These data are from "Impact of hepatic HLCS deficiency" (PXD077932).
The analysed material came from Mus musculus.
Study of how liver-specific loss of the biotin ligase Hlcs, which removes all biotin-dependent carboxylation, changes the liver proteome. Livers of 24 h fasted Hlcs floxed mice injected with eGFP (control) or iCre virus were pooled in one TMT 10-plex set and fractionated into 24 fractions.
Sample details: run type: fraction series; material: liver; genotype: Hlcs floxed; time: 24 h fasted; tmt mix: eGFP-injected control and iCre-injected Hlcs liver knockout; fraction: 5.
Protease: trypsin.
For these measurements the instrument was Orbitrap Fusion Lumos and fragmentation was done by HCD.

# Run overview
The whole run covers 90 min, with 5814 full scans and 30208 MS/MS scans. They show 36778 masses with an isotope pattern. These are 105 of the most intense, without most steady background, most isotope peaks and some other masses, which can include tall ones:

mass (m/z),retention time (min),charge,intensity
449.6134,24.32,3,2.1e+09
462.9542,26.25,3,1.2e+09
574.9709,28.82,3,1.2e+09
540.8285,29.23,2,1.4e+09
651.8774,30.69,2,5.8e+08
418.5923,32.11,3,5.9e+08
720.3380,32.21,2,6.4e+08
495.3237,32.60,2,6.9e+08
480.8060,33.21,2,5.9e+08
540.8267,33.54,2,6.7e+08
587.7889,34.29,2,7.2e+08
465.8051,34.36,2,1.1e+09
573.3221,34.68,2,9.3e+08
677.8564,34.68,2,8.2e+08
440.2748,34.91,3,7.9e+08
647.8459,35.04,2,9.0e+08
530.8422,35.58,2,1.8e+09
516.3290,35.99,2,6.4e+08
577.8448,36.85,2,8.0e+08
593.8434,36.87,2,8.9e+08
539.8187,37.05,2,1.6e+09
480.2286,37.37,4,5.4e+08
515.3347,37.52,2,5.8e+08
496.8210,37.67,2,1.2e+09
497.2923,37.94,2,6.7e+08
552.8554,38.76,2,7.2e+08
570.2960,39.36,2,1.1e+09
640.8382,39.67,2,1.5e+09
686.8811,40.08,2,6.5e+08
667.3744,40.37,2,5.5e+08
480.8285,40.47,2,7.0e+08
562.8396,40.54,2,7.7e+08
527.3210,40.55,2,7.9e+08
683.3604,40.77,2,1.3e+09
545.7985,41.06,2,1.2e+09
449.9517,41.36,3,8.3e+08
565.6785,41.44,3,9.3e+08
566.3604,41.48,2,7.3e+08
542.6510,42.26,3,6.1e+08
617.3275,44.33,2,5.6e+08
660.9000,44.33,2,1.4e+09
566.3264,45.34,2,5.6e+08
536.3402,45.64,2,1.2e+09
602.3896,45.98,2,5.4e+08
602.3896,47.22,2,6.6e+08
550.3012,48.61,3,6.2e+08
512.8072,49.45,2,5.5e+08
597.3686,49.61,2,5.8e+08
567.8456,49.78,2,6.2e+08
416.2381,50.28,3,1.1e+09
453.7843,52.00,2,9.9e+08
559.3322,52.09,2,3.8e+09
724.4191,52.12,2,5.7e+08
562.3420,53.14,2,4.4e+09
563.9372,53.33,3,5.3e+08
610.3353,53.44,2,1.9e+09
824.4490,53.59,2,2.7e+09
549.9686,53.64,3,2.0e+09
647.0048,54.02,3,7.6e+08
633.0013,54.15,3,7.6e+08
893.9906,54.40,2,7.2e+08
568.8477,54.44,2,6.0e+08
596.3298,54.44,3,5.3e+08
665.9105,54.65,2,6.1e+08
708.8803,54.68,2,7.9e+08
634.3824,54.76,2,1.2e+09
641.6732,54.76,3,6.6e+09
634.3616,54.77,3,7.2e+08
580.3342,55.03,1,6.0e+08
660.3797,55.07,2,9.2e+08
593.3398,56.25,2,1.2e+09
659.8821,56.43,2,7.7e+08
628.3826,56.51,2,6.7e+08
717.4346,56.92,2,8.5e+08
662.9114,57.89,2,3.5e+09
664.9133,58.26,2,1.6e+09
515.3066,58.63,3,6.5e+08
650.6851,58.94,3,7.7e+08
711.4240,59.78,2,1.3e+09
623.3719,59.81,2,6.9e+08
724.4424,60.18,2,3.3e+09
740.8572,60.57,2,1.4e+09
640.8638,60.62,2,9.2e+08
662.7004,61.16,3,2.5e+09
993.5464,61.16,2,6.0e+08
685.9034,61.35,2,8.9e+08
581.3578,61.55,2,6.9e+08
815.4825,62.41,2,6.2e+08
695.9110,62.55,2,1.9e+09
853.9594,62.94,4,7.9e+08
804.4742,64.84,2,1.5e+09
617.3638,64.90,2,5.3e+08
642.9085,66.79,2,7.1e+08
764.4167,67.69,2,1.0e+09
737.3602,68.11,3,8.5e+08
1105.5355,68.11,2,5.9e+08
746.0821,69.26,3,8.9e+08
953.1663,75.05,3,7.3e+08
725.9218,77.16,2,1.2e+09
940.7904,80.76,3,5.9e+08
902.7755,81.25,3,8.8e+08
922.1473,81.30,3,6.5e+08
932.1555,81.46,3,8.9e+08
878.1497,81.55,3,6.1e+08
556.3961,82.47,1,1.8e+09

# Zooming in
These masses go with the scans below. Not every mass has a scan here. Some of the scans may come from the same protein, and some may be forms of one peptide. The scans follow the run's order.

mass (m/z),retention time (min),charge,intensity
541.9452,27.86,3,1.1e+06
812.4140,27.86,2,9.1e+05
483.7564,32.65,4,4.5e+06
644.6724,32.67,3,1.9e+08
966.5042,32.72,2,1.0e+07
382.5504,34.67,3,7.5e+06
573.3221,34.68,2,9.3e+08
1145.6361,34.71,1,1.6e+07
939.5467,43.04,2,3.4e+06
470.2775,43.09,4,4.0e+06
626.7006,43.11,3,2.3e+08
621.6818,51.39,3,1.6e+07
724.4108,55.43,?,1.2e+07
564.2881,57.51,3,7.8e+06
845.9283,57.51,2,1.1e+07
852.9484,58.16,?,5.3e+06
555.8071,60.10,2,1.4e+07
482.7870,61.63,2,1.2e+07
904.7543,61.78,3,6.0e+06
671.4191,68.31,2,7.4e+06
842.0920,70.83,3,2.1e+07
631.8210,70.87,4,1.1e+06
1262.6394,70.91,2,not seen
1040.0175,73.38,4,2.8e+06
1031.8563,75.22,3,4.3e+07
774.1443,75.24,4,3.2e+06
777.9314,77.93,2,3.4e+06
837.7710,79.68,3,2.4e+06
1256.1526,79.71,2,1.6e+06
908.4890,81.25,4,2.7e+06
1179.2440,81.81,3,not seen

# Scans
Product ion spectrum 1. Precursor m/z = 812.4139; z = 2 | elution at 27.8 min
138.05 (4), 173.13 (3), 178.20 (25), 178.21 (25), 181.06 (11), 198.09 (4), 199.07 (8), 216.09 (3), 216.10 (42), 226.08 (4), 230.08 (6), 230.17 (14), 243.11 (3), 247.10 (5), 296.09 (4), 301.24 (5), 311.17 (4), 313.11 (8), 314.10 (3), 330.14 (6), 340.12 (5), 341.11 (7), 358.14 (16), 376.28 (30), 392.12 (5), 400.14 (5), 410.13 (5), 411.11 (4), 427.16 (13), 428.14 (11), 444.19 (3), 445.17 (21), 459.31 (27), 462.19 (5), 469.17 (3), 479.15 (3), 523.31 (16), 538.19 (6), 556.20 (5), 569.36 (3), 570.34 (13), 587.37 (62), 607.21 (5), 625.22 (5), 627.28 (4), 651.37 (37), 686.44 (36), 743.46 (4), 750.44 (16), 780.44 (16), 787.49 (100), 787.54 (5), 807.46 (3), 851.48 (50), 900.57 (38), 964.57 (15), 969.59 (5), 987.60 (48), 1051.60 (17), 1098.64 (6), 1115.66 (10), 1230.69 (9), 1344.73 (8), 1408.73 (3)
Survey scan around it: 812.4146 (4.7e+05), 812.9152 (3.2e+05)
Call: SQNDQSITVQM[+15.9949]K[+229.1629] (prob. 99%)
Peak annotations:
mz,ion
376.28,y1
523.31,y2
651.37,y3
750.44,y4
851.48,y5
964.57,y6
1051.60,y7
1408.73,y10
216.10,b2
330.14,b3
445.17,b4
459.31,y2-CH4SO
587.37,y3-CH4SO
686.44,y4-CH4SO
787.49,y5-CH4SO
900.57,y6-CH4SO
987.60,y7-CH4SO
1115.66,y8-CH4SO
1230.69,y9-CH4SO
1344.73,y10-CH4SO
198.09,b2-H2O
199.07,b2-NH3
313.11,b3-NH3
427.16,b4-H2O
428.14,b4-NH3
556.20,b5-NH3
358.14,internal QND
230.17,cleaved tag

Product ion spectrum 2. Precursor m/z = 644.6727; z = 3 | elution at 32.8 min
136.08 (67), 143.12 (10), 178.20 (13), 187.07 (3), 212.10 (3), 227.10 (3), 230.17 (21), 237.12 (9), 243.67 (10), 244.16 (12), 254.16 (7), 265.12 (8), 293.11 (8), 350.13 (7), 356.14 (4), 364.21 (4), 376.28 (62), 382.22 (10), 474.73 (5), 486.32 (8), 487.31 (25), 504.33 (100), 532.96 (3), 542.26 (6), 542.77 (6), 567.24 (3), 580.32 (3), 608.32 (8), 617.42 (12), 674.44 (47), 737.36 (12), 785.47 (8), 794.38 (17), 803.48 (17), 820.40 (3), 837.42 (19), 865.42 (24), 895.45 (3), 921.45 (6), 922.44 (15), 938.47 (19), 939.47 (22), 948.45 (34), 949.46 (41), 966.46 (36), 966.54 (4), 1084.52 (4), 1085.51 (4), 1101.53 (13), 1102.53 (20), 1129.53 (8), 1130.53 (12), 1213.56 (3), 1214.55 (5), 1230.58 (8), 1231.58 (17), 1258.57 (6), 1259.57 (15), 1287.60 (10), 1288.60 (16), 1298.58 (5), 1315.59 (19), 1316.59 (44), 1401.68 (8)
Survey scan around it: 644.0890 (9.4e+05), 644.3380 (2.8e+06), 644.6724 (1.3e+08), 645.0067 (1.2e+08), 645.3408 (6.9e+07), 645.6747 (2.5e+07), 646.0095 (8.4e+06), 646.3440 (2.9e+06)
Call: RPQPEEGATYEGIQK[+229.1629] (prob. 99%)
Peak annotations:
mz,ion
376.28,y1
504.33,y2
617.42,y3
674.44,y4
803.48,y5
966.54,y6
254.16,b2
382.22,b3
608.32,b5
737.36,b6
794.38,b7
865.42,b8
966.46,b9
1129.53,b10
1258.57,b11
1315.59,b12
486.32,y2-H2O
487.31,y2-NH3
244.16,y2-NH3++
785.47,y5-H2O
364.21,b3-H2O
948.45,b9-H2O
474.73,b9-H2O++
580.32,a5
837.42,a8
938.47,a9
1101.53,a10
1230.58,a11
1287.60,a12
187.07,internal EG
227.10,internal PE
237.12,internal TY-CO
265.12,internal TY
293.11,internal YE
350.13,internal YEG
356.14,internal PEE
136.08,imm. Y
230.17,cleaved tag
939.47,a9 M+1

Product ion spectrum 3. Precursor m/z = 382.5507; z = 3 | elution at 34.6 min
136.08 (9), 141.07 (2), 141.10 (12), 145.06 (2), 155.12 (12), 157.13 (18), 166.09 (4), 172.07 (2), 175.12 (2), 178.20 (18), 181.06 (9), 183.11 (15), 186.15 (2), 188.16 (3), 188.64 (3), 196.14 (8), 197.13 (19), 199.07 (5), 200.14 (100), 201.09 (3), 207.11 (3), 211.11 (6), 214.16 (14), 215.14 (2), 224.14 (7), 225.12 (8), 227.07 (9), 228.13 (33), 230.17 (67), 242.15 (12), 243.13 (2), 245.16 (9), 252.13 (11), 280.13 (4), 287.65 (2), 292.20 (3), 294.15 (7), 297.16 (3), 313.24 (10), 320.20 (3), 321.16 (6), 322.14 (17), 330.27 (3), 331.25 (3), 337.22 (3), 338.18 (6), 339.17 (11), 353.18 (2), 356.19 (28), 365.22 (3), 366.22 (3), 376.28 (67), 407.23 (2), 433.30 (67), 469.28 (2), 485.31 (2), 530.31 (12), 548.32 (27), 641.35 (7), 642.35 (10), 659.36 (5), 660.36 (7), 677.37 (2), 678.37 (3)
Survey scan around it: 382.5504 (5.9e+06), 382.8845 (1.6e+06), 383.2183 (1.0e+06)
Call: NIQLEDGK[+229.1629] (prob. 99%)
Peak annotations:
mz,ion
376.28,y1
188.64,y1++
433.30,y2
548.32,y3
677.37,y4
228.13,b2
356.19,b3
469.28,b4
530.31,y3-H2O
659.36,y4-H2O
211.11,b2-NH3
338.18,b3-H2O
339.17,b3-NH3
200.14,a2
214.16,internal IQ-CO
215.14,internal LE-CO
225.12,internal LE-H2O
242.15,internal IQ
243.13,internal LE
230.17,cleaved tag

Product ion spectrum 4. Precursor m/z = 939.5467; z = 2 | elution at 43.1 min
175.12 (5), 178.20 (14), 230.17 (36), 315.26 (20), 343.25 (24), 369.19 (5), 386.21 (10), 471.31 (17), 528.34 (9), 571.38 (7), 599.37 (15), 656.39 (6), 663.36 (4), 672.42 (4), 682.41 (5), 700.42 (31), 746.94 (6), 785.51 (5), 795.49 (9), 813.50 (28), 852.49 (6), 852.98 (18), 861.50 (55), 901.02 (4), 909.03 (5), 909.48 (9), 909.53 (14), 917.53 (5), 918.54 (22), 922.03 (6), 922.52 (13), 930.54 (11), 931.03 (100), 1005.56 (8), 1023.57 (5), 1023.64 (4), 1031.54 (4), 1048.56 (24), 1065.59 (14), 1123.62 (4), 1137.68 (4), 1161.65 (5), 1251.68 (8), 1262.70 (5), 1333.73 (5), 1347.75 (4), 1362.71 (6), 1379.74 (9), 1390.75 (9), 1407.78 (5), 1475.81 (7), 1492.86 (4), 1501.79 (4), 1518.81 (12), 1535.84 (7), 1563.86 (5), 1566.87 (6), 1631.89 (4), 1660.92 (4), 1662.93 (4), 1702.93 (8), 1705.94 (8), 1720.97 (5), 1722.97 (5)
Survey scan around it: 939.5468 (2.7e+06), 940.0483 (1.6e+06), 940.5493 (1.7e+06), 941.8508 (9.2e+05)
Call: [+229.1629]-IQGATIPINQARPNR (prob. 99%)
Peak annotations:
mz,ion
175.12,y1
386.21,y3
1065.59,y9
1407.78,y13
1535.84,y14
343.25,b1
471.31,b2
528.34,b3
599.37,b4
700.42,b5
813.50,b6
1023.64,b8
1137.68,b9
746.94,b12++
852.49,b14++
369.19,y3-NH3
1048.56,y9-NH3
1161.65,y10-NH3
1262.70,y11-NH3
1333.73,y12-NH3
1390.75,y13-NH3
1518.81,y14-NH3
682.41,b5-H2O
795.49,b6-H2O
315.26,a1
571.38,a4
672.42,a5
785.51,a6
930.54,p-H2O++
931.03,p-NH3++
230.17,cleaved tag

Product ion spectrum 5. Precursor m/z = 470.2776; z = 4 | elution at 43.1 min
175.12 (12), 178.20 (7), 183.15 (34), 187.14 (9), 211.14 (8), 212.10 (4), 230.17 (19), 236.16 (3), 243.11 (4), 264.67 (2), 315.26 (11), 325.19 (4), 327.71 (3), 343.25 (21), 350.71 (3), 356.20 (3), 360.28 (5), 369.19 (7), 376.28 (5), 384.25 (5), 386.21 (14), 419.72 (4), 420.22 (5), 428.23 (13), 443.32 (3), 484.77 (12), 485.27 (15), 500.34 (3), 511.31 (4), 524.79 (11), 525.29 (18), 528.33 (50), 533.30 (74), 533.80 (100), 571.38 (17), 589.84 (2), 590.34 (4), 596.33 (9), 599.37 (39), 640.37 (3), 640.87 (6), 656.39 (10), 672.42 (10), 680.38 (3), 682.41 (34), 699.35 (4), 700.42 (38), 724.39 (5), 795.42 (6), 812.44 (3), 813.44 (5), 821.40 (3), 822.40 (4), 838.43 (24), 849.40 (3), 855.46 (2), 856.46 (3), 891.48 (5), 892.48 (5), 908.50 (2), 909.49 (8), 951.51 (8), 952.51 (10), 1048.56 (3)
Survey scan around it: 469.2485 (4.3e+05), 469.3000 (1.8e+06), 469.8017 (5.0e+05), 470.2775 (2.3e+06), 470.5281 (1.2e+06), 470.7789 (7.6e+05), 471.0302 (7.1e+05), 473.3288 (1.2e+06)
Same neutral mass as scan 4, at another charge and at about the same time. Recurring here: that scan's b1, b3, b4, b5, y1 and y3.
Call: [+229.1629]-IQGATIPINQARPNR (prob. 99%)
Peak annotations:
mz,ion
175.12,y1
386.21,y3
855.46,y7
428.23,y7++
484.77,y8++
533.30,y9++
589.84,y10++
640.37,y11++
343.25,b1
528.33,b3
599.37,b4
700.42,b5
369.19,y3-NH3
525.29,y4-NH3
596.33,y5-NH3
724.39,y6-NH3
838.43,y7-NH3
419.72,y7-NH3++
951.51,y8-NH3
1048.56,y9-NH3
524.79,y9-NH3++
511.31,b3-NH3
682.41,b5-H2O
315.26,a1
443.32,a2
500.34,a3
571.38,a4
672.42,a5
183.15,internal IP-CO
211.14,internal IP
212.10,internal PN
243.11,internal NQ
325.19,internal PIN
356.20,internal QAR
680.38,internal PINQAR
230.17,cleaved tag
485.27,y8++ M+1

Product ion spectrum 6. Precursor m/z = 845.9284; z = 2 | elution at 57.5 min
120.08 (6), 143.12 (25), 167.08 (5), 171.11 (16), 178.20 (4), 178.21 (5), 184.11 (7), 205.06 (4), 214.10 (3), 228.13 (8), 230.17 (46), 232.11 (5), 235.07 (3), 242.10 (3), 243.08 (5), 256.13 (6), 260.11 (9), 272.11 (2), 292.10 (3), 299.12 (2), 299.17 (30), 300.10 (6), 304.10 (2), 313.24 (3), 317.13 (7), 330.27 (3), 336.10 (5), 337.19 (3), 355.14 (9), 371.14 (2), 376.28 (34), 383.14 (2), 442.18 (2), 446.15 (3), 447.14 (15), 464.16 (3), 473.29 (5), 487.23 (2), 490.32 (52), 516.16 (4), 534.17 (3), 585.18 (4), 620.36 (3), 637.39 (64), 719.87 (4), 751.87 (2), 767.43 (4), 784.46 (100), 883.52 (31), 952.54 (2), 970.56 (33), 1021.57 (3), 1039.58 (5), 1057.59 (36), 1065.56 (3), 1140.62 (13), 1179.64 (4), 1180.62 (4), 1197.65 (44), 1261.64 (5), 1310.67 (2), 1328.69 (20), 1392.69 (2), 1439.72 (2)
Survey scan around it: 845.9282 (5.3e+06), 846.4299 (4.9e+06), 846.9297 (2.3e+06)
Call: AVQMGM[+15.9949]SSVFFNK[+229.1629] (prob. 99%)
Peak annotations:
mz,ion
376.28,y1
490.32,y2
637.39,y3
784.46,y4
883.52,y5
970.56,y6
1057.59,y7
1261.64,y9
1392.69,y10
171.11,b2
299.17,b3
487.23,b5
473.29,y2-NH3
620.36,y3-NH3
767.43,y4-NH3
952.54,y6-H2O
1039.58,y7-H2O
1140.62,y8-CH4SO
1197.65,y9-CH4SO
1328.69,y10-CH4SO
751.87,y11-H2O++
143.12,a2
205.06,internal GM[+15.9949]
228.13,internal VQ
232.11,internal QM-CO
235.07,internal M[+15.9949]S
260.11,internal QM
292.10,internal GM[+15.9949]S
317.13,internal QMG
336.10,internal MGM[+15.9949]
464.16,internal QMGM[+15.9949]
120.08,imm. F
230.17,cleaved tag

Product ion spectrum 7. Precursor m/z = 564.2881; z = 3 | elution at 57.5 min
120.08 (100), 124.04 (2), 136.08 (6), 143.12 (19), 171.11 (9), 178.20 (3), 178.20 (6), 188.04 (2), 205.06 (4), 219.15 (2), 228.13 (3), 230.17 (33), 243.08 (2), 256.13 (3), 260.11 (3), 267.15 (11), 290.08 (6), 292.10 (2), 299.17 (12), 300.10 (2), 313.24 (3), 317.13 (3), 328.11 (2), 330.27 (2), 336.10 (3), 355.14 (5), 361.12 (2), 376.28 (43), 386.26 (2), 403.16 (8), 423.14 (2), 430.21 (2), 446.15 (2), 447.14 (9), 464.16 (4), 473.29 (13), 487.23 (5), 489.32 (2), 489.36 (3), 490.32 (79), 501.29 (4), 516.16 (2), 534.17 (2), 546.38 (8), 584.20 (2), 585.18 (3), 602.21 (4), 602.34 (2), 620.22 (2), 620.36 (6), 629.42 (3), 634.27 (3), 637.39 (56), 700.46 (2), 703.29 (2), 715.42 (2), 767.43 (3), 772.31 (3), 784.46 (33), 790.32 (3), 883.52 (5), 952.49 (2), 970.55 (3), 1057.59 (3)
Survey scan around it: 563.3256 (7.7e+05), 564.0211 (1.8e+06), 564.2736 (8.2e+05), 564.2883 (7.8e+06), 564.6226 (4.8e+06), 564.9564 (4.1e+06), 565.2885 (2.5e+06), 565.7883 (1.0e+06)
The same neutral mass as scan 6, in a different charge state and at about the same time. The peaks in common include scan 6's b5, y1, y2, y3, y4, y5, y6 and y7.
Call: AVQMGM[+15.9949]SSVFFNK[+229.1629] (prob. 98%)
Peak annotations:
mz,ion
376.28,y1
490.32,y2
637.39,y3
784.46,y4
883.52,y5
970.55,y6
1057.59,y7
171.11,b2
299.17,b3
430.21,b4
487.23,b5
634.27,b6
473.29,y2-NH3
620.36,y3-NH3
767.43,y4-NH3
703.29,b7-H2O
790.32,b8-H2O
143.12,a2
205.06,internal GM[+15.9949]
228.13,internal VQ
260.11,internal QM
292.10,internal GM[+15.9949]S
317.13,internal QMG
336.10,internal MGM[+15.9949]
423.14,internal MGM[+15.9949]S
464.16,internal QMGM[+15.9949]
120.08,imm. F
230.17,cleaved tag

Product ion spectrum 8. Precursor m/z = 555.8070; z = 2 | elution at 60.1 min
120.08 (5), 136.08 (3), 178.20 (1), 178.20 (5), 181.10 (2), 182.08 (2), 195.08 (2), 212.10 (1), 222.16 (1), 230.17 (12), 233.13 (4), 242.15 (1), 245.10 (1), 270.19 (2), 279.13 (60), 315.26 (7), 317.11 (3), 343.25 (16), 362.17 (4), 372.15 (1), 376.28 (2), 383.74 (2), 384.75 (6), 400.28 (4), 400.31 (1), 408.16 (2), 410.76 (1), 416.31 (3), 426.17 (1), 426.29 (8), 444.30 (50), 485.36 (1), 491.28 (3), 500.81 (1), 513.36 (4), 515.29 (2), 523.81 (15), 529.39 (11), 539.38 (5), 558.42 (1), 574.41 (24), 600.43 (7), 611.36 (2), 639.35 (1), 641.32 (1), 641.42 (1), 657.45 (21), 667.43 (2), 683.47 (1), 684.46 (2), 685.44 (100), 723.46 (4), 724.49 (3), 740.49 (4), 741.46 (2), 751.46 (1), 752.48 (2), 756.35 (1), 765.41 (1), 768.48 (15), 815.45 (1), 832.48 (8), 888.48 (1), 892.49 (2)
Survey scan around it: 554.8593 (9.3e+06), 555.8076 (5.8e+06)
Call: [+229.1629]-LTLQM[+15.9949]PY (prob. 95%)
Peak annotations:
mz,ion
182.08,y1
279.13,y2
426.17,y3
343.25,b1
444.30,b2
685.44,b4
832.48,b5
362.17,y3-CH4SO
408.16,y3-H2O
426.29,b2-H2O
539.38,b3-H2O
667.43,b4-H2O
768.48,b5-CH4SO
815.45,b5-NH3
315.26,a1
416.31,a2
529.39,a3
657.45,a4
523.81,p-CH4SO++
242.15,internal LQ
245.10,internal M[+15.9949]P
136.08,imm. Y
230.17,cleaved tag

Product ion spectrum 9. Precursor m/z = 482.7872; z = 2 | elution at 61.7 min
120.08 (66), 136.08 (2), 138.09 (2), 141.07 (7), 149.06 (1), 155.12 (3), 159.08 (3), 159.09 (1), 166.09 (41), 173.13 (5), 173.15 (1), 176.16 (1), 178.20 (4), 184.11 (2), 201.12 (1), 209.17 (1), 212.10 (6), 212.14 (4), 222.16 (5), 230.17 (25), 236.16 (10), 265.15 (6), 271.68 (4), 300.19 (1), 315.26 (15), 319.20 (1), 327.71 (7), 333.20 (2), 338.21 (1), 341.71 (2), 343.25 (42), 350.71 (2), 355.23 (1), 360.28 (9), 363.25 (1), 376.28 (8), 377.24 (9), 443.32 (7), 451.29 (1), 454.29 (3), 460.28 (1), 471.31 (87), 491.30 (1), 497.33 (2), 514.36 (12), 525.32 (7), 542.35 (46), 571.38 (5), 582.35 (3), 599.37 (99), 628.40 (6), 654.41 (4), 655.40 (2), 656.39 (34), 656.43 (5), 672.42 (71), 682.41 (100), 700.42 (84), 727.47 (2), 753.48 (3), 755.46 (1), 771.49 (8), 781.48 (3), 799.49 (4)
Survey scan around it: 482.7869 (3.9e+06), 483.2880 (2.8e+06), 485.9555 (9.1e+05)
Call: [+229.1629]-LQAGTVF (prob. 99%)
Peak annotations:
mz,ion
166.09,y1
265.15,y2
343.25,b1
471.31,b2
542.35,b3
599.37,b4
700.42,b5
799.49,b6
454.29,b2-NH3
525.32,b3-NH3
582.35,b4-NH3
682.41,b5-H2O
781.48,b6-H2O
315.26,a1
443.32,a2
514.36,a3
571.38,a4
672.42,a5
771.49,a6
141.07,internal GT-H2O
159.08,internal GT
173.13,internal TV-CO
201.12,internal TV
120.08,imm. F
230.17,cleaved tag

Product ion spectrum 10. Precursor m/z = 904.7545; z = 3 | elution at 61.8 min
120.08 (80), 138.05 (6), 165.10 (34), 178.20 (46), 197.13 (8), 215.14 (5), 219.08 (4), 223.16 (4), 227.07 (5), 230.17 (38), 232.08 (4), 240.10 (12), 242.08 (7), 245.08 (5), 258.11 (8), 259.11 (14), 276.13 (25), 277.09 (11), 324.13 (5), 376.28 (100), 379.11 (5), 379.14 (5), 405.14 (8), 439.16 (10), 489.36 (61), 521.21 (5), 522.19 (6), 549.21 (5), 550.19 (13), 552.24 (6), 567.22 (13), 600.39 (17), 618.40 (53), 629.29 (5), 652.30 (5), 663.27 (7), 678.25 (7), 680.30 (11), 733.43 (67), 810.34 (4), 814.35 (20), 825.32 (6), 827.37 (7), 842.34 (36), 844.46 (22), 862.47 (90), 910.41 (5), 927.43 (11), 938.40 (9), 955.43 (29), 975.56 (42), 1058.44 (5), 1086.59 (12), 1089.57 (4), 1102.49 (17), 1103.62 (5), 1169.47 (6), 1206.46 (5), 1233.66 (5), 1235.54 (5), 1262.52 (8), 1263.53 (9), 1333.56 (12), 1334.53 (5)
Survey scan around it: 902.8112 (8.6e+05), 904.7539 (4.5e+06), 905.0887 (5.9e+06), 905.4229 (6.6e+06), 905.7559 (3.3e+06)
Call: not identified

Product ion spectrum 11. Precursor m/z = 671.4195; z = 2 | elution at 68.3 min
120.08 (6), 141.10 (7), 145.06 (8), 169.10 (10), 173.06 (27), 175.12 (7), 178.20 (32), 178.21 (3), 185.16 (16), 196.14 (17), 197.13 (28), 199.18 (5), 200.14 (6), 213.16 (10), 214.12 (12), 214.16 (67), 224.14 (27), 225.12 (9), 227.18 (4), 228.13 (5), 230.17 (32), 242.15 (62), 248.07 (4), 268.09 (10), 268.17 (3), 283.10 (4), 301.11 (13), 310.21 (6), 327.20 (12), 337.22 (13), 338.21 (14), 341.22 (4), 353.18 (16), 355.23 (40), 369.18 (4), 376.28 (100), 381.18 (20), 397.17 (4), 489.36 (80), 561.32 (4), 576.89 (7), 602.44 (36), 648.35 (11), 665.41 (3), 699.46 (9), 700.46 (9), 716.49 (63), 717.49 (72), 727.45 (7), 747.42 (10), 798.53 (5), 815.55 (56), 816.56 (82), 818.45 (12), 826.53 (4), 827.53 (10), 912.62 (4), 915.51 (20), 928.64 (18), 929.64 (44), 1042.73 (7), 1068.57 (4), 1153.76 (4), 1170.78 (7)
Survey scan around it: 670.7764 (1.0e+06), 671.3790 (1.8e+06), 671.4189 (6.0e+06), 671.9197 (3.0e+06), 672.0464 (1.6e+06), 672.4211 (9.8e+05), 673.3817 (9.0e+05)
Call: no confident match

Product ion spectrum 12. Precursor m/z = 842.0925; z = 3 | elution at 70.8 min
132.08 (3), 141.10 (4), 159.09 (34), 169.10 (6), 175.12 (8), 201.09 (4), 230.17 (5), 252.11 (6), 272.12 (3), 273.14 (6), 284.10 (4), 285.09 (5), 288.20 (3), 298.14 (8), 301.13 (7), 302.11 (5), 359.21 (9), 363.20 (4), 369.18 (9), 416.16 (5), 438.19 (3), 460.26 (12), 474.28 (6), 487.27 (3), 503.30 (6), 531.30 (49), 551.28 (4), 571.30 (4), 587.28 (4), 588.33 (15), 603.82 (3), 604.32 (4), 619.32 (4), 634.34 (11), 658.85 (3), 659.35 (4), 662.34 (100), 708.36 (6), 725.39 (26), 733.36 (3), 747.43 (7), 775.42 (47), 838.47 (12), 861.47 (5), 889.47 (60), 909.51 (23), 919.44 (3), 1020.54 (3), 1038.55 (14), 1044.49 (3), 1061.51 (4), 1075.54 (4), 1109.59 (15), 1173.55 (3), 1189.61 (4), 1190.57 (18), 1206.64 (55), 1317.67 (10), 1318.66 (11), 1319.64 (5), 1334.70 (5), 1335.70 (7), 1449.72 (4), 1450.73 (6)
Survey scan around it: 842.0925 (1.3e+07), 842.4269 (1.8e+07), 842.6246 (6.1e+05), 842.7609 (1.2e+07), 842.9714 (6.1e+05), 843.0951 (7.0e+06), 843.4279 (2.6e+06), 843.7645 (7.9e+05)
Call: [+229.1629]-ETAMINWDQPAEAIHNWIR (prob. 99%)
Peak annotations:
mz,ion
175.12,y1
288.20,y2
474.28,y3
588.33,y4
725.39,y5
363.20,y5++
838.47,y6
909.51,y7
1038.55,y8
1109.59,y9
1206.64,y10
603.82,y10++
1334.70,y11
1449.72,y12
359.21,b1
460.26,b2
531.30,b3
662.34,b4
775.42,b5
889.47,b6
1075.54,b7
1190.57,b8
571.30,y4-NH3
708.36,y5-NH3
1020.54,y8-H2O
1189.61,y10-NH3
1317.67,y11-NH3
658.85,y11-H2O++
1173.55,b8-NH3
503.30,a3
634.34,a4
747.43,a5
861.47,a6
141.10,internal PA-CO
169.10,internal PA
201.09,internal AE
252.11,internal HN
272.12,internal AEA
273.14,internal NW-CO
298.14,internal PAE
301.13,internal NW
302.11,internal WD
369.18,internal PAEA
416.16,internal NWD
438.19,internal HNW
619.32,internal PAEAIH
159.09,imm. W
230.17,cleaved tag
604.32,y10++ M+1
659.35,y11-H2O++ M+1
1318.66,y11-NH3 M+1
1335.70,y11 M+1
1450.73,y12 M+1

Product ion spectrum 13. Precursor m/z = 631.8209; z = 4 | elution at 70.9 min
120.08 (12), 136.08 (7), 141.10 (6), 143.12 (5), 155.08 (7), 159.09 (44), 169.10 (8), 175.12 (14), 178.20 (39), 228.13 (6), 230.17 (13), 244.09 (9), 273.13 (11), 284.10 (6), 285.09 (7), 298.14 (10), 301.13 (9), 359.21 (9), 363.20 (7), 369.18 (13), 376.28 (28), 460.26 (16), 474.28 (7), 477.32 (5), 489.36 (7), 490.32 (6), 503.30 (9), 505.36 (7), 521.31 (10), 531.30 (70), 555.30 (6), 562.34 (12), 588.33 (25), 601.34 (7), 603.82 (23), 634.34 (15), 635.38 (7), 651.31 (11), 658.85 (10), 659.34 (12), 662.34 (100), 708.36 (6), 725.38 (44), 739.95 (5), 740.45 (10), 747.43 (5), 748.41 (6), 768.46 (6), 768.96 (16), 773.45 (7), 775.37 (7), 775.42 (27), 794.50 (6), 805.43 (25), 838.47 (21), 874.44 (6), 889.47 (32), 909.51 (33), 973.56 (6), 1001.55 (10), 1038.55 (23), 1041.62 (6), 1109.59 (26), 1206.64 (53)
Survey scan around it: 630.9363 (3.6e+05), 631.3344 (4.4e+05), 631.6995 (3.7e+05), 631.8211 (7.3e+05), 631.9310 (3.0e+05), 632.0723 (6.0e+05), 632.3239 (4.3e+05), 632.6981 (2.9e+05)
Same neutral mass as scan 12, in a different charge state and at about the same time. The peaks in common include scan 12's y5, y5++, y6, y7, y8, y9, y10 and y10++.
Call: [+229.1629]-ETAMINWDQPAEAIHNWIR (prob. 99%)
Peak annotations:
mz,ion
175.12,y1
474.28,y3
588.33,y4
725.38,y5
363.20,y5++
838.47,y6
909.51,y7
1038.55,y8
1109.59,y9
555.30,y9++
1206.64,y10
603.82,y10++
359.21,b1
460.26,b2
531.30,b3
662.34,b4
775.42,b5
889.47,b6
708.36,y5-NH3
658.85,y11-H2O++
659.34,y11-NH3++
503.30,a3
634.34,a4
747.43,a5
141.10,internal PA-CO
169.10,internal PA
228.13,internal IN
244.09,internal DQ
273.13,internal NW-CO
298.14,internal PAE
301.13,internal NW
369.18,internal PAEA
159.09,imm. W
230.17,cleaved tag

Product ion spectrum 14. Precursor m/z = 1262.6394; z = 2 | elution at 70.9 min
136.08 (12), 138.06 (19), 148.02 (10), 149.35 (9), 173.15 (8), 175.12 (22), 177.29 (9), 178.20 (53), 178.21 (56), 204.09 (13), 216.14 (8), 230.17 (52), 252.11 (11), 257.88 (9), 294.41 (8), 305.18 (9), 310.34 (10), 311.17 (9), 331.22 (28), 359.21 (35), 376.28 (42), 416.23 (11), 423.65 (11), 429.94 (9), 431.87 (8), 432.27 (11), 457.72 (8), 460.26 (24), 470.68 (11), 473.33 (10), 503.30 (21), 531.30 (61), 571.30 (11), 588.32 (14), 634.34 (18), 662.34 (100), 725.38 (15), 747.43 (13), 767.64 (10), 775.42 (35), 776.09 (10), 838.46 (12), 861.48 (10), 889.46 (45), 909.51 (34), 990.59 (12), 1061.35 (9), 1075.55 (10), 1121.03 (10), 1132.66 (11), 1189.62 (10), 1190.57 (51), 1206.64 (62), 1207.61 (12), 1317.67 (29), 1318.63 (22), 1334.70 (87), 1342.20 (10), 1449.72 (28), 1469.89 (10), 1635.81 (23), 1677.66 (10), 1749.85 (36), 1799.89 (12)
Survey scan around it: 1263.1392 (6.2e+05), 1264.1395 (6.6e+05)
The same neutral mass as scan 12, in a different charge state and at about the same time. The peaks in common include scan 12's y1, y4, y5, y6, y7, y10, y11 and y12.
Call: [+229.1629]-ETAMINWDQPAEAIHNWIR (prob. 99%)
Peak annotations:
mz,ion
175.12,y1
588.32,y4
725.38,y5
838.46,y6
909.51,y7
1206.64,y10
1334.70,y11
1449.72,y12
1635.81,y13
1749.85,y14
359.21,b1
460.26,b2
531.30,b3
662.34,b4
775.42,b5
889.46,b6
1075.55,b7
1190.57,b8
1318.63,b9
1799.89,b14
571.30,y4-NH3
1189.62,y10-NH3
1317.67,y11-NH3
331.22,a1
432.27,a2
503.30,a3
634.34,a4
747.43,a5
861.48,a6
252.11,internal HN
230.17,cleaved tag

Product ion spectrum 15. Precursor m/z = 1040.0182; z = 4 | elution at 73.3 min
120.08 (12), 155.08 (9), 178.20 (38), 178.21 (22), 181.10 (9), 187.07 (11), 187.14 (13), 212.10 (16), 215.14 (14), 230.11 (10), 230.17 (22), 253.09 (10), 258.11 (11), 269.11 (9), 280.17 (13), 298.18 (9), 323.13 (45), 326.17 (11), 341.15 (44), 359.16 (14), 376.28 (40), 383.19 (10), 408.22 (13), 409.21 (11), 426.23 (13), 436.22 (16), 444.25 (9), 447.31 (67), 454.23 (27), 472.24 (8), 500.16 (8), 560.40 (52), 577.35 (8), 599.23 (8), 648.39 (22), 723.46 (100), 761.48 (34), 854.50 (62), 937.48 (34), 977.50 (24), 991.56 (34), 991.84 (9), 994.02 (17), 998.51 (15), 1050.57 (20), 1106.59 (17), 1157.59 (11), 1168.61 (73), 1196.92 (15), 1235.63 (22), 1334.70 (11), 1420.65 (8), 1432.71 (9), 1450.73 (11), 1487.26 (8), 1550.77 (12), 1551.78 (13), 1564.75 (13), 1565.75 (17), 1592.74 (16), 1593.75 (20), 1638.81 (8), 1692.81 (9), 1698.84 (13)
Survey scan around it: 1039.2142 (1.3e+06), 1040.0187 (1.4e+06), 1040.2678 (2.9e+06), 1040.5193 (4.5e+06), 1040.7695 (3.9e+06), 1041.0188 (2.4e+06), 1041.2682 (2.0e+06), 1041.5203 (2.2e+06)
Call: EGATLVC[+57.0215]GGNQVPRPGFFFQPTVFTDVEDHMYIAK[+229.1629] (prob. 90%)
Peak annotations:
mz,ion
376.28,y1
447.31,y2
560.40,y3
723.46,y4
854.50,y5
991.56,y6
1106.59,y7
1235.63,y8
1334.70,y9
1550.77,y11
187.07,b2
258.11,b3
359.16,b4
472.24,b5
341.15,b4-H2O
454.23,b5-H2O
230.11,a3
444.25,a5
155.08,internal PG
187.14,internal TL-CO
215.14,internal TL
253.09,internal DH
269.11,internal HM
280.17,internal PTV-H2O
298.18,internal PTV
426.23,internal QPTV
120.08,imm. F
230.17,cleaved tag
1551.78,y11 M+1

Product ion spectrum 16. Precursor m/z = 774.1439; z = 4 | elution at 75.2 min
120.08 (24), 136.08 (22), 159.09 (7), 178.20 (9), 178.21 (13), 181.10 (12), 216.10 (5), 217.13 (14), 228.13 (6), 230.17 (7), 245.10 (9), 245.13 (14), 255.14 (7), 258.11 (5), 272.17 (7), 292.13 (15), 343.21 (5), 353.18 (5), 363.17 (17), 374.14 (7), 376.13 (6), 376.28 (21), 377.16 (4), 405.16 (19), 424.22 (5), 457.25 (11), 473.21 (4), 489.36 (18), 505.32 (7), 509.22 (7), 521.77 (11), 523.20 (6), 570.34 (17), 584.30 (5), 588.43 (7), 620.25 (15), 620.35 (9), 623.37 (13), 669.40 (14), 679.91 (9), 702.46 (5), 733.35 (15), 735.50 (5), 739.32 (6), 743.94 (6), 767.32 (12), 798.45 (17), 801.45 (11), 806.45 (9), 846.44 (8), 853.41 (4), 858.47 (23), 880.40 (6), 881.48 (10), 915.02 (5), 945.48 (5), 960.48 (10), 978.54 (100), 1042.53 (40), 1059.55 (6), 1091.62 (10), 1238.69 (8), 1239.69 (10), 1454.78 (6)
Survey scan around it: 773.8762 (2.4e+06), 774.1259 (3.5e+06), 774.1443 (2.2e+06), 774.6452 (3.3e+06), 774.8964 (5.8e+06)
Call: YQALGAELNVLPFC[+57.0215]SQFIPM[+15.9949]EVINAPR (prob. 99%)
Peak annotations:
mz,ion
272.17,y2
343.21,y3
457.25,y4
570.34,y5
669.40,y6
798.45,y7
945.48,y8
1042.53,y9
521.77,y9++
292.13,b2
363.17,b3
733.35,b7
846.44,b8
960.48,b9
1059.55,b10
255.14,y2-NH3
881.48,y8-CH4SO
978.54,y9-CH4SO
1091.62,y10-CH4SO
1238.69,y11-CH4SO
258.11,internal GAE
374.14,internal PM[+15.9949]E
376.13,internal C[+57.0215]SQ
405.16,internal PFC[+57.0215]
473.21,internal PM[+15.9949]EV
523.20,internal FC[+57.0215]SQ
620.25,internal PFC[+57.0215]SQ
767.32,internal PFC[+57.0215]SQF
120.08,imm. F
136.08,imm. Y
1239.69,y11-CH4SO M+1

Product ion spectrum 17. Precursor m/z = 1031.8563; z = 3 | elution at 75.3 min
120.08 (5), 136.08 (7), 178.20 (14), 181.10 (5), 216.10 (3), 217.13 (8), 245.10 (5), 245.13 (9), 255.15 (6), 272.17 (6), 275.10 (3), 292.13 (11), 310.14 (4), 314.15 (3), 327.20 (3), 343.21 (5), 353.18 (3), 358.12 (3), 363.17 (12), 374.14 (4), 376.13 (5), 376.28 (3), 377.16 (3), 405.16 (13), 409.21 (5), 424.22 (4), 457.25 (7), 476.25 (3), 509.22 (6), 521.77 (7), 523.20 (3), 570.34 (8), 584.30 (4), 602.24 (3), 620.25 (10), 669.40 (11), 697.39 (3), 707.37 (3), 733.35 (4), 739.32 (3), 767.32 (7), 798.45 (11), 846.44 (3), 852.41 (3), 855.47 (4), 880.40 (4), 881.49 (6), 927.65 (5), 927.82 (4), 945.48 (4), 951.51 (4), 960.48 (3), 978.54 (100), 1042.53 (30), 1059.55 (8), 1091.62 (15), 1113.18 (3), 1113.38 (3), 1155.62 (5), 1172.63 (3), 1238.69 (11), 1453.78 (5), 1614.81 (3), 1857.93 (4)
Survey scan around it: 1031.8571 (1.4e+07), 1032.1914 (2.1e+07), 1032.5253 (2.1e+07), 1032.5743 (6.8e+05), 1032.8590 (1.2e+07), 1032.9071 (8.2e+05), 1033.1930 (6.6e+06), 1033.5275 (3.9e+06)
The same neutral mass as scan 16, at another charge and at about the same time. Shared peaks include that scan's y3, y4, y5, y6, y7, y8, y9 and y9++.
Call: YQALGAELNVLPFC[+57.0215]SQFIPM[+15.9949]EVINAPR (prob. 99%)
Peak annotations:
mz,ion
272.17,y2
343.21,y3
457.25,y4
570.34,y5
669.40,y6
798.45,y7
945.48,y8
1042.53,y9
521.77,y9++
1155.62,y10
292.13,b2
363.17,b3
476.25,b4
733.35,b7
846.44,b8
960.48,b9
1059.55,b10
1172.63,b11
255.15,y2-NH3
881.49,y8-CH4SO
978.54,y9-CH4SO
1091.62,y10-CH4SO
1238.69,y11-CH4SO
1453.78,y13-CH4SO
1857.93,y16-CH4SO
275.10,b2-NH3
327.20,internal LNV
358.12,internal C[+57.0215]SQ-H2O
374.14,internal PM[+15.9949]E
376.13,internal C[+57.0215]SQ
405.16,internal PFC[+57.0215]
523.20,internal FC[+57.0215]SQ
620.25,internal PFC[+57.0215]SQ
767.32,internal PFC[+57.0215]SQF
120.08,imm. F
136.08,imm. Y

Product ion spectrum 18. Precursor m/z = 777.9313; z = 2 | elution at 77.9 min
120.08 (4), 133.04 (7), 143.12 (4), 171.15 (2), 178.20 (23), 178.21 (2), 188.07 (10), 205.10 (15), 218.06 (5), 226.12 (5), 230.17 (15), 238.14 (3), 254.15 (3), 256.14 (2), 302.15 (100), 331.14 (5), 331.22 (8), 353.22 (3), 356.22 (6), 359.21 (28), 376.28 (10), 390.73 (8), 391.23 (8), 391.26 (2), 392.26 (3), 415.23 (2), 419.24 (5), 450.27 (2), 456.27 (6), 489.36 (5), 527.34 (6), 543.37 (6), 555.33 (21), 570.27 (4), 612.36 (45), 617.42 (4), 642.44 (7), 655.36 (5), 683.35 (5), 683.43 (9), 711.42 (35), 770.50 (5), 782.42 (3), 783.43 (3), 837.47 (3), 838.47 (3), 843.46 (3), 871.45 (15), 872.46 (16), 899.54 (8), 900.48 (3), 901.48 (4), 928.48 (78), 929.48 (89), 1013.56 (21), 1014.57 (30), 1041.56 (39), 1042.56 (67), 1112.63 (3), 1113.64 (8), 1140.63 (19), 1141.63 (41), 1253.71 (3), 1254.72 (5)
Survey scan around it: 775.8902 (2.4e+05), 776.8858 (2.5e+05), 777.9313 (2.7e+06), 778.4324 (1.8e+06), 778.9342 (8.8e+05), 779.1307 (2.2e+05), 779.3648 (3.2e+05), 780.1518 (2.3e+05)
Call: [+229.1629]-EPVGVC[+57.0215]GIVIPW (prob. 99%)
Peak annotations:
mz,ion
205.10,y1
302.15,y2
415.23,y3
359.21,b1
456.27,b2
555.33,b3
612.36,b4
711.42,b5
871.45,b6
928.48,b7
1041.56,b8
1140.63,b9
1253.71,b10
331.22,a1
527.34,a3
683.43,a5
843.46,a6
900.48,a7
1013.56,a8
1112.63,a9
218.06,internal C[+57.0215]G
254.15,internal PVG
331.14,internal C[+57.0215]GI
353.22,internal PVGV
570.27,internal PVGVC[+57.0215]G
133.04,imm. C(cam)
230.17,cleaved tag
872.46,b6 M+1
901.48,a7 M+1
929.48,b7 M+1

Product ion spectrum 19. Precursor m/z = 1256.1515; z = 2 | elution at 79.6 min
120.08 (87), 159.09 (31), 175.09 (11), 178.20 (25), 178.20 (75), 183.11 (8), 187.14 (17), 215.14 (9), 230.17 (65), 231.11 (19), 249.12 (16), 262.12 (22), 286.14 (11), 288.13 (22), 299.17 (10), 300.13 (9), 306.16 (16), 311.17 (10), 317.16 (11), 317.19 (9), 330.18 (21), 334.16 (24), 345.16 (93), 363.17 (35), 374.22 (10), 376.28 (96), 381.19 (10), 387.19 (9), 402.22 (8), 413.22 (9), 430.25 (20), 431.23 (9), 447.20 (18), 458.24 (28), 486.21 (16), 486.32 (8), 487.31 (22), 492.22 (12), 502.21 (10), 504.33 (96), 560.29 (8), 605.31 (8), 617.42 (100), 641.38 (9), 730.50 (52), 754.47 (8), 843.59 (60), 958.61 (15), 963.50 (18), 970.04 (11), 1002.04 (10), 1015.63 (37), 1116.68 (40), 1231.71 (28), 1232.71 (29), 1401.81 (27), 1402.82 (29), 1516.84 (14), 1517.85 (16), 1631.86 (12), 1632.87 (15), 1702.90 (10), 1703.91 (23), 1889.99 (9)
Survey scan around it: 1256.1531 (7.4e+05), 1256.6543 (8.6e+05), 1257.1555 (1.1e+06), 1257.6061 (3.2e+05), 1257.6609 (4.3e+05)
Call: GGFTIFWADDGLDTGDLLLQK[+229.1629] (prob. 99%)
Peak annotations:
mz,ion
376.28,y1
504.33,y2
617.42,y3
730.50,y4
843.59,y5
958.61,y6
1015.63,y7
1116.68,y8
1231.71,y9
1401.81,y11
1516.84,y12
1631.86,y13
1702.90,y14
262.12,b3
363.17,b4
486.32,y2-H2O
487.31,y2-NH3
345.16,b4-H2O
458.24,b5-H2O
605.31,b6-H2O
187.14,internal TI-CO
215.14,internal TI
231.11,internal FT-H2O
249.12,internal FT
286.14,internal DGL
306.16,internal FW-CO
334.16,internal FW
387.19,internal GLDT
120.08,imm. F
159.09,imm. W
230.17,cleaved tag
1232.71,y9 M+1
1402.82,y11 M+1
1517.85,y12 M+1
1632.87,y13 M+1

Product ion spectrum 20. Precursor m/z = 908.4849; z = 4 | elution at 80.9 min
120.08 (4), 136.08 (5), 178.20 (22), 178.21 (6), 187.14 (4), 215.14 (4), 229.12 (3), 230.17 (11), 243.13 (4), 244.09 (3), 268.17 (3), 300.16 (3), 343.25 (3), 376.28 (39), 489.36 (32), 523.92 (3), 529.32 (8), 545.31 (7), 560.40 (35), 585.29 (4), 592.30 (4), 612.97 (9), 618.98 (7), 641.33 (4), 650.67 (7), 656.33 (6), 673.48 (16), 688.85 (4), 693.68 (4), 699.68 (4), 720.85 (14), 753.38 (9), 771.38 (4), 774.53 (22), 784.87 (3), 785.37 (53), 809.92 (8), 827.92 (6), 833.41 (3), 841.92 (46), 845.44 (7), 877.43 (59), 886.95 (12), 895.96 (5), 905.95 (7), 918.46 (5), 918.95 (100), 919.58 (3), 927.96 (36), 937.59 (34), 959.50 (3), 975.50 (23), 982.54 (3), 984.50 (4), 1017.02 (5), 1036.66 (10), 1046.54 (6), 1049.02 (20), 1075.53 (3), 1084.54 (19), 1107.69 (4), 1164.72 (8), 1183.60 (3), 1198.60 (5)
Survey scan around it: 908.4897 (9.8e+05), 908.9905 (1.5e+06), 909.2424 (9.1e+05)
Call: [+229.1629]-LADLM[+15.9949]EQHQEELATIEALDAGAVYTLALK[+229.1629] (prob. 99%)
Peak annotations:
mz,ion
376.28,y1
489.36,y2
560.40,y3
673.48,y4
774.53,y5
937.59,y6
1036.66,y7
1164.72,y9
343.25,b1
529.32,b3
1046.54,b7
1183.60,b8
592.30,b8++
656.33,b9++
720.85,b10++
785.37,b11++
841.92,b12++
877.43,b13++
927.96,b14++
984.50,b15++
1049.02,b16++
1084.54,b17++
1198.60,b19++
919.58,y6-H2O
982.54,b7-CH4SO
833.41,b12-NH3++
918.95,b14-H2O++
975.50,b15-H2O++
1075.53,b17-H2O++
187.14,internal TI-CO
215.14,internal TI
229.12,internal DL
243.13,internal EL
244.09,internal DAG
300.16,internal ADL
136.08,imm. Y
230.17,cleaved tag

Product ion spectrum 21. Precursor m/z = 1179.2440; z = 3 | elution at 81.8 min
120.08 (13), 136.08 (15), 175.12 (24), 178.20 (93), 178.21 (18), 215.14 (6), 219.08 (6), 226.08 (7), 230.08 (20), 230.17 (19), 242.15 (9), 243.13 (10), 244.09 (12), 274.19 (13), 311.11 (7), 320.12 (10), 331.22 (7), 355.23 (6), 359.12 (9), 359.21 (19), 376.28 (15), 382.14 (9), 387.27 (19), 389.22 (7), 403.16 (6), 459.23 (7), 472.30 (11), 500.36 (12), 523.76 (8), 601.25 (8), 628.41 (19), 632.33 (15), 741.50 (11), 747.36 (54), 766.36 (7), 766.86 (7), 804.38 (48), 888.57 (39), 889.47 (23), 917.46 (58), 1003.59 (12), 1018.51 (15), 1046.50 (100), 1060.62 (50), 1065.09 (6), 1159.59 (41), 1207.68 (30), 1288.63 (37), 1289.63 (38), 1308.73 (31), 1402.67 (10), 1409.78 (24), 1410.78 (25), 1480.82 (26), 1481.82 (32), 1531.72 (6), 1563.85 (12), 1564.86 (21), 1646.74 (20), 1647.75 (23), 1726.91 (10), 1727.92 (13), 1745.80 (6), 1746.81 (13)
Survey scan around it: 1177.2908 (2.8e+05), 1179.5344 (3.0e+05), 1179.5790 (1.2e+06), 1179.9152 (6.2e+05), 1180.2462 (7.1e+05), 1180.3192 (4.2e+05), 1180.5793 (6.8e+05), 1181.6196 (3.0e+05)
Call: [+229.1629]-ELC[+57.0215]DGLELENEDVYM[+15.9949]ATTFGDFIQLLVR (prob. 99%)
Peak annotations:
mz,ion
175.12,y1
274.19,y2
387.27,y3
500.36,y4
628.41,y5
741.50,y6
888.57,y7
1003.59,y8
1060.62,y9
1207.68,y10
1308.73,y11
1409.78,y12
1480.82,y13
359.21,b1
472.30,b2
632.33,b3
747.36,b4
804.38,b5
917.46,b6
1046.50,b7
1159.59,b8
1288.63,b9
1402.67,b10
1531.72,b11
1646.74,b12
1745.80,b13
1563.85,y14-CH4SO
1726.91,y15-CH4SO
331.22,a1
889.47,a6
1018.51,a7
215.14,internal LE-CO
219.08,internal M[+15.9949]A
226.08,internal EN-H2O
242.15,internal IQ
243.13,internal LE
244.09,internal EN
311.11,internal YM[+15.9949]
320.12,internal M[+15.9949]AT
355.23,internal IQL
359.12,internal NED
382.14,internal YM[+15.9949]A
389.22,internal FIQ
120.08,imm. F
136.08,imm. Y
230.17,cleaved tag
1289.63,b9 M+1
1410.78,y12 M+1
1481.82,y13 M+1
1564.86,y14-CH4SO M+1
1647.75,b12 M+1
1727.92,y15-CH4SO M+1
1746.81,b13 M+1

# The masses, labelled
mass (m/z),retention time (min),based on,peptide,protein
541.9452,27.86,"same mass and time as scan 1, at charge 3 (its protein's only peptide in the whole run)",SQNDQSITVQM[+15.9949]K[+229.1629],Gcc2 (rests on one peptide)
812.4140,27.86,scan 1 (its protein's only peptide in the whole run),SQNDQSITVQM[+15.9949]K[+229.1629],Gcc2 (rests on one peptide)
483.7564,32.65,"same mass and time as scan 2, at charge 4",RPQPEEGATYEGIQK[+229.1629],Aldh1l1
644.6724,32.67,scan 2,RPQPEEGATYEGIQK[+229.1629],Aldh1l1
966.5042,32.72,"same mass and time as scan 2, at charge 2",RPQPEEGATYEGIQK[+229.1629],Aldh1l1
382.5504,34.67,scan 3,NIQLEDGK[+229.1629],Aldh1l1
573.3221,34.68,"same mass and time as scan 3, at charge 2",NIQLEDGK[+229.1629],Aldh1l1
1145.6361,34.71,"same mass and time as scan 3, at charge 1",NIQLEDGK[+229.1629],Aldh1l1
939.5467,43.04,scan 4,[+229.1629]-IQGATIPINQARPNR,Aldh1l1
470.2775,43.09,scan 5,[+229.1629]-IQGATIPINQARPNR,Aldh1l1
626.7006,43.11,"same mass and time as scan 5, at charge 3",[+229.1629]-IQGATIPINQARPNR,Aldh1l1
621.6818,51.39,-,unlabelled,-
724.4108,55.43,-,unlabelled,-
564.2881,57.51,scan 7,AVQMGM[+15.9949]SSVFFNK[+229.1629],Aldh1l1
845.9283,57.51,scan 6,AVQMGM[+15.9949]SSVFFNK[+229.1629],Aldh1l1
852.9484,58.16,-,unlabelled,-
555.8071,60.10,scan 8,[+229.1629]-LTLQM[+15.9949]PY,Aldh1l1
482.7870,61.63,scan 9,[+229.1629]-LQAGTVF,Aldh1l1
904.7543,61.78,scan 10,unlabelled,-
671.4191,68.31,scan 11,unlabelled,-
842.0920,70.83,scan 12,[+229.1629]-ETAMINWDQPAEAIHNWIR,Aldh1l1
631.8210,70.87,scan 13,[+229.1629]-ETAMINWDQPAEAIHNWIR,Aldh1l1
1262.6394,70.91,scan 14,[+229.1629]-ETAMINWDQPAEAIHNWIR,Aldh1l1
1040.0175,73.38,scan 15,EGATLVC[+57.0215]GGNQVPRPGFFFQPTVFTDVEDHMYIAK[+229.1629],Aldh1l1
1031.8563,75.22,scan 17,YQALGAELNVLPFC[+57.0215]SQFIPM[+15.9949]EVINAPR,Aldh1l1
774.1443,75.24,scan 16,YQALGAELNVLPFC[+57.0215]SQFIPM[+15.9949]EVINAPR,Aldh1l1
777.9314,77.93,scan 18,[+229.1629]-EPVGVC[+57.0215]GIVIPW,Aldh1l1
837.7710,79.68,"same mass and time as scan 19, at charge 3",GGFTIFWADDGLDTGDLLLQK[+229.1629],Aldh1l1
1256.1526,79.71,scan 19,GGFTIFWADDGLDTGDLLLQK[+229.1629],Aldh1l1
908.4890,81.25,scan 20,[+229.1629]-LADLM[+15.9949]EQHQEELATIEALDAGAVYTLALK[+229.1629],Aldh1l1
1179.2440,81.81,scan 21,[+229.1629]-ELC[+57.0215]DGLELENEDVYM[+15.9949]ATTFGDFIQLLVR,Aldh1l1

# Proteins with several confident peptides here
- Scans 2, 3, 4, 5, 6, 7, 8, 9, 12, 13, 14, 15, 16, 17, 18, 19, 20 and 21: 13 peptides of Cytosolic 10-formyltetrahydrofolate dehydrogenase (Aldh1l1, Q8R0Y6). These scans cover residues 73-99, 130-150, 191-205, 207-225, 291-298, 366-393, 416-422, 492-520, 540-554, 562-573, 691-703, 768-802 and 853-859 of its 902 residues.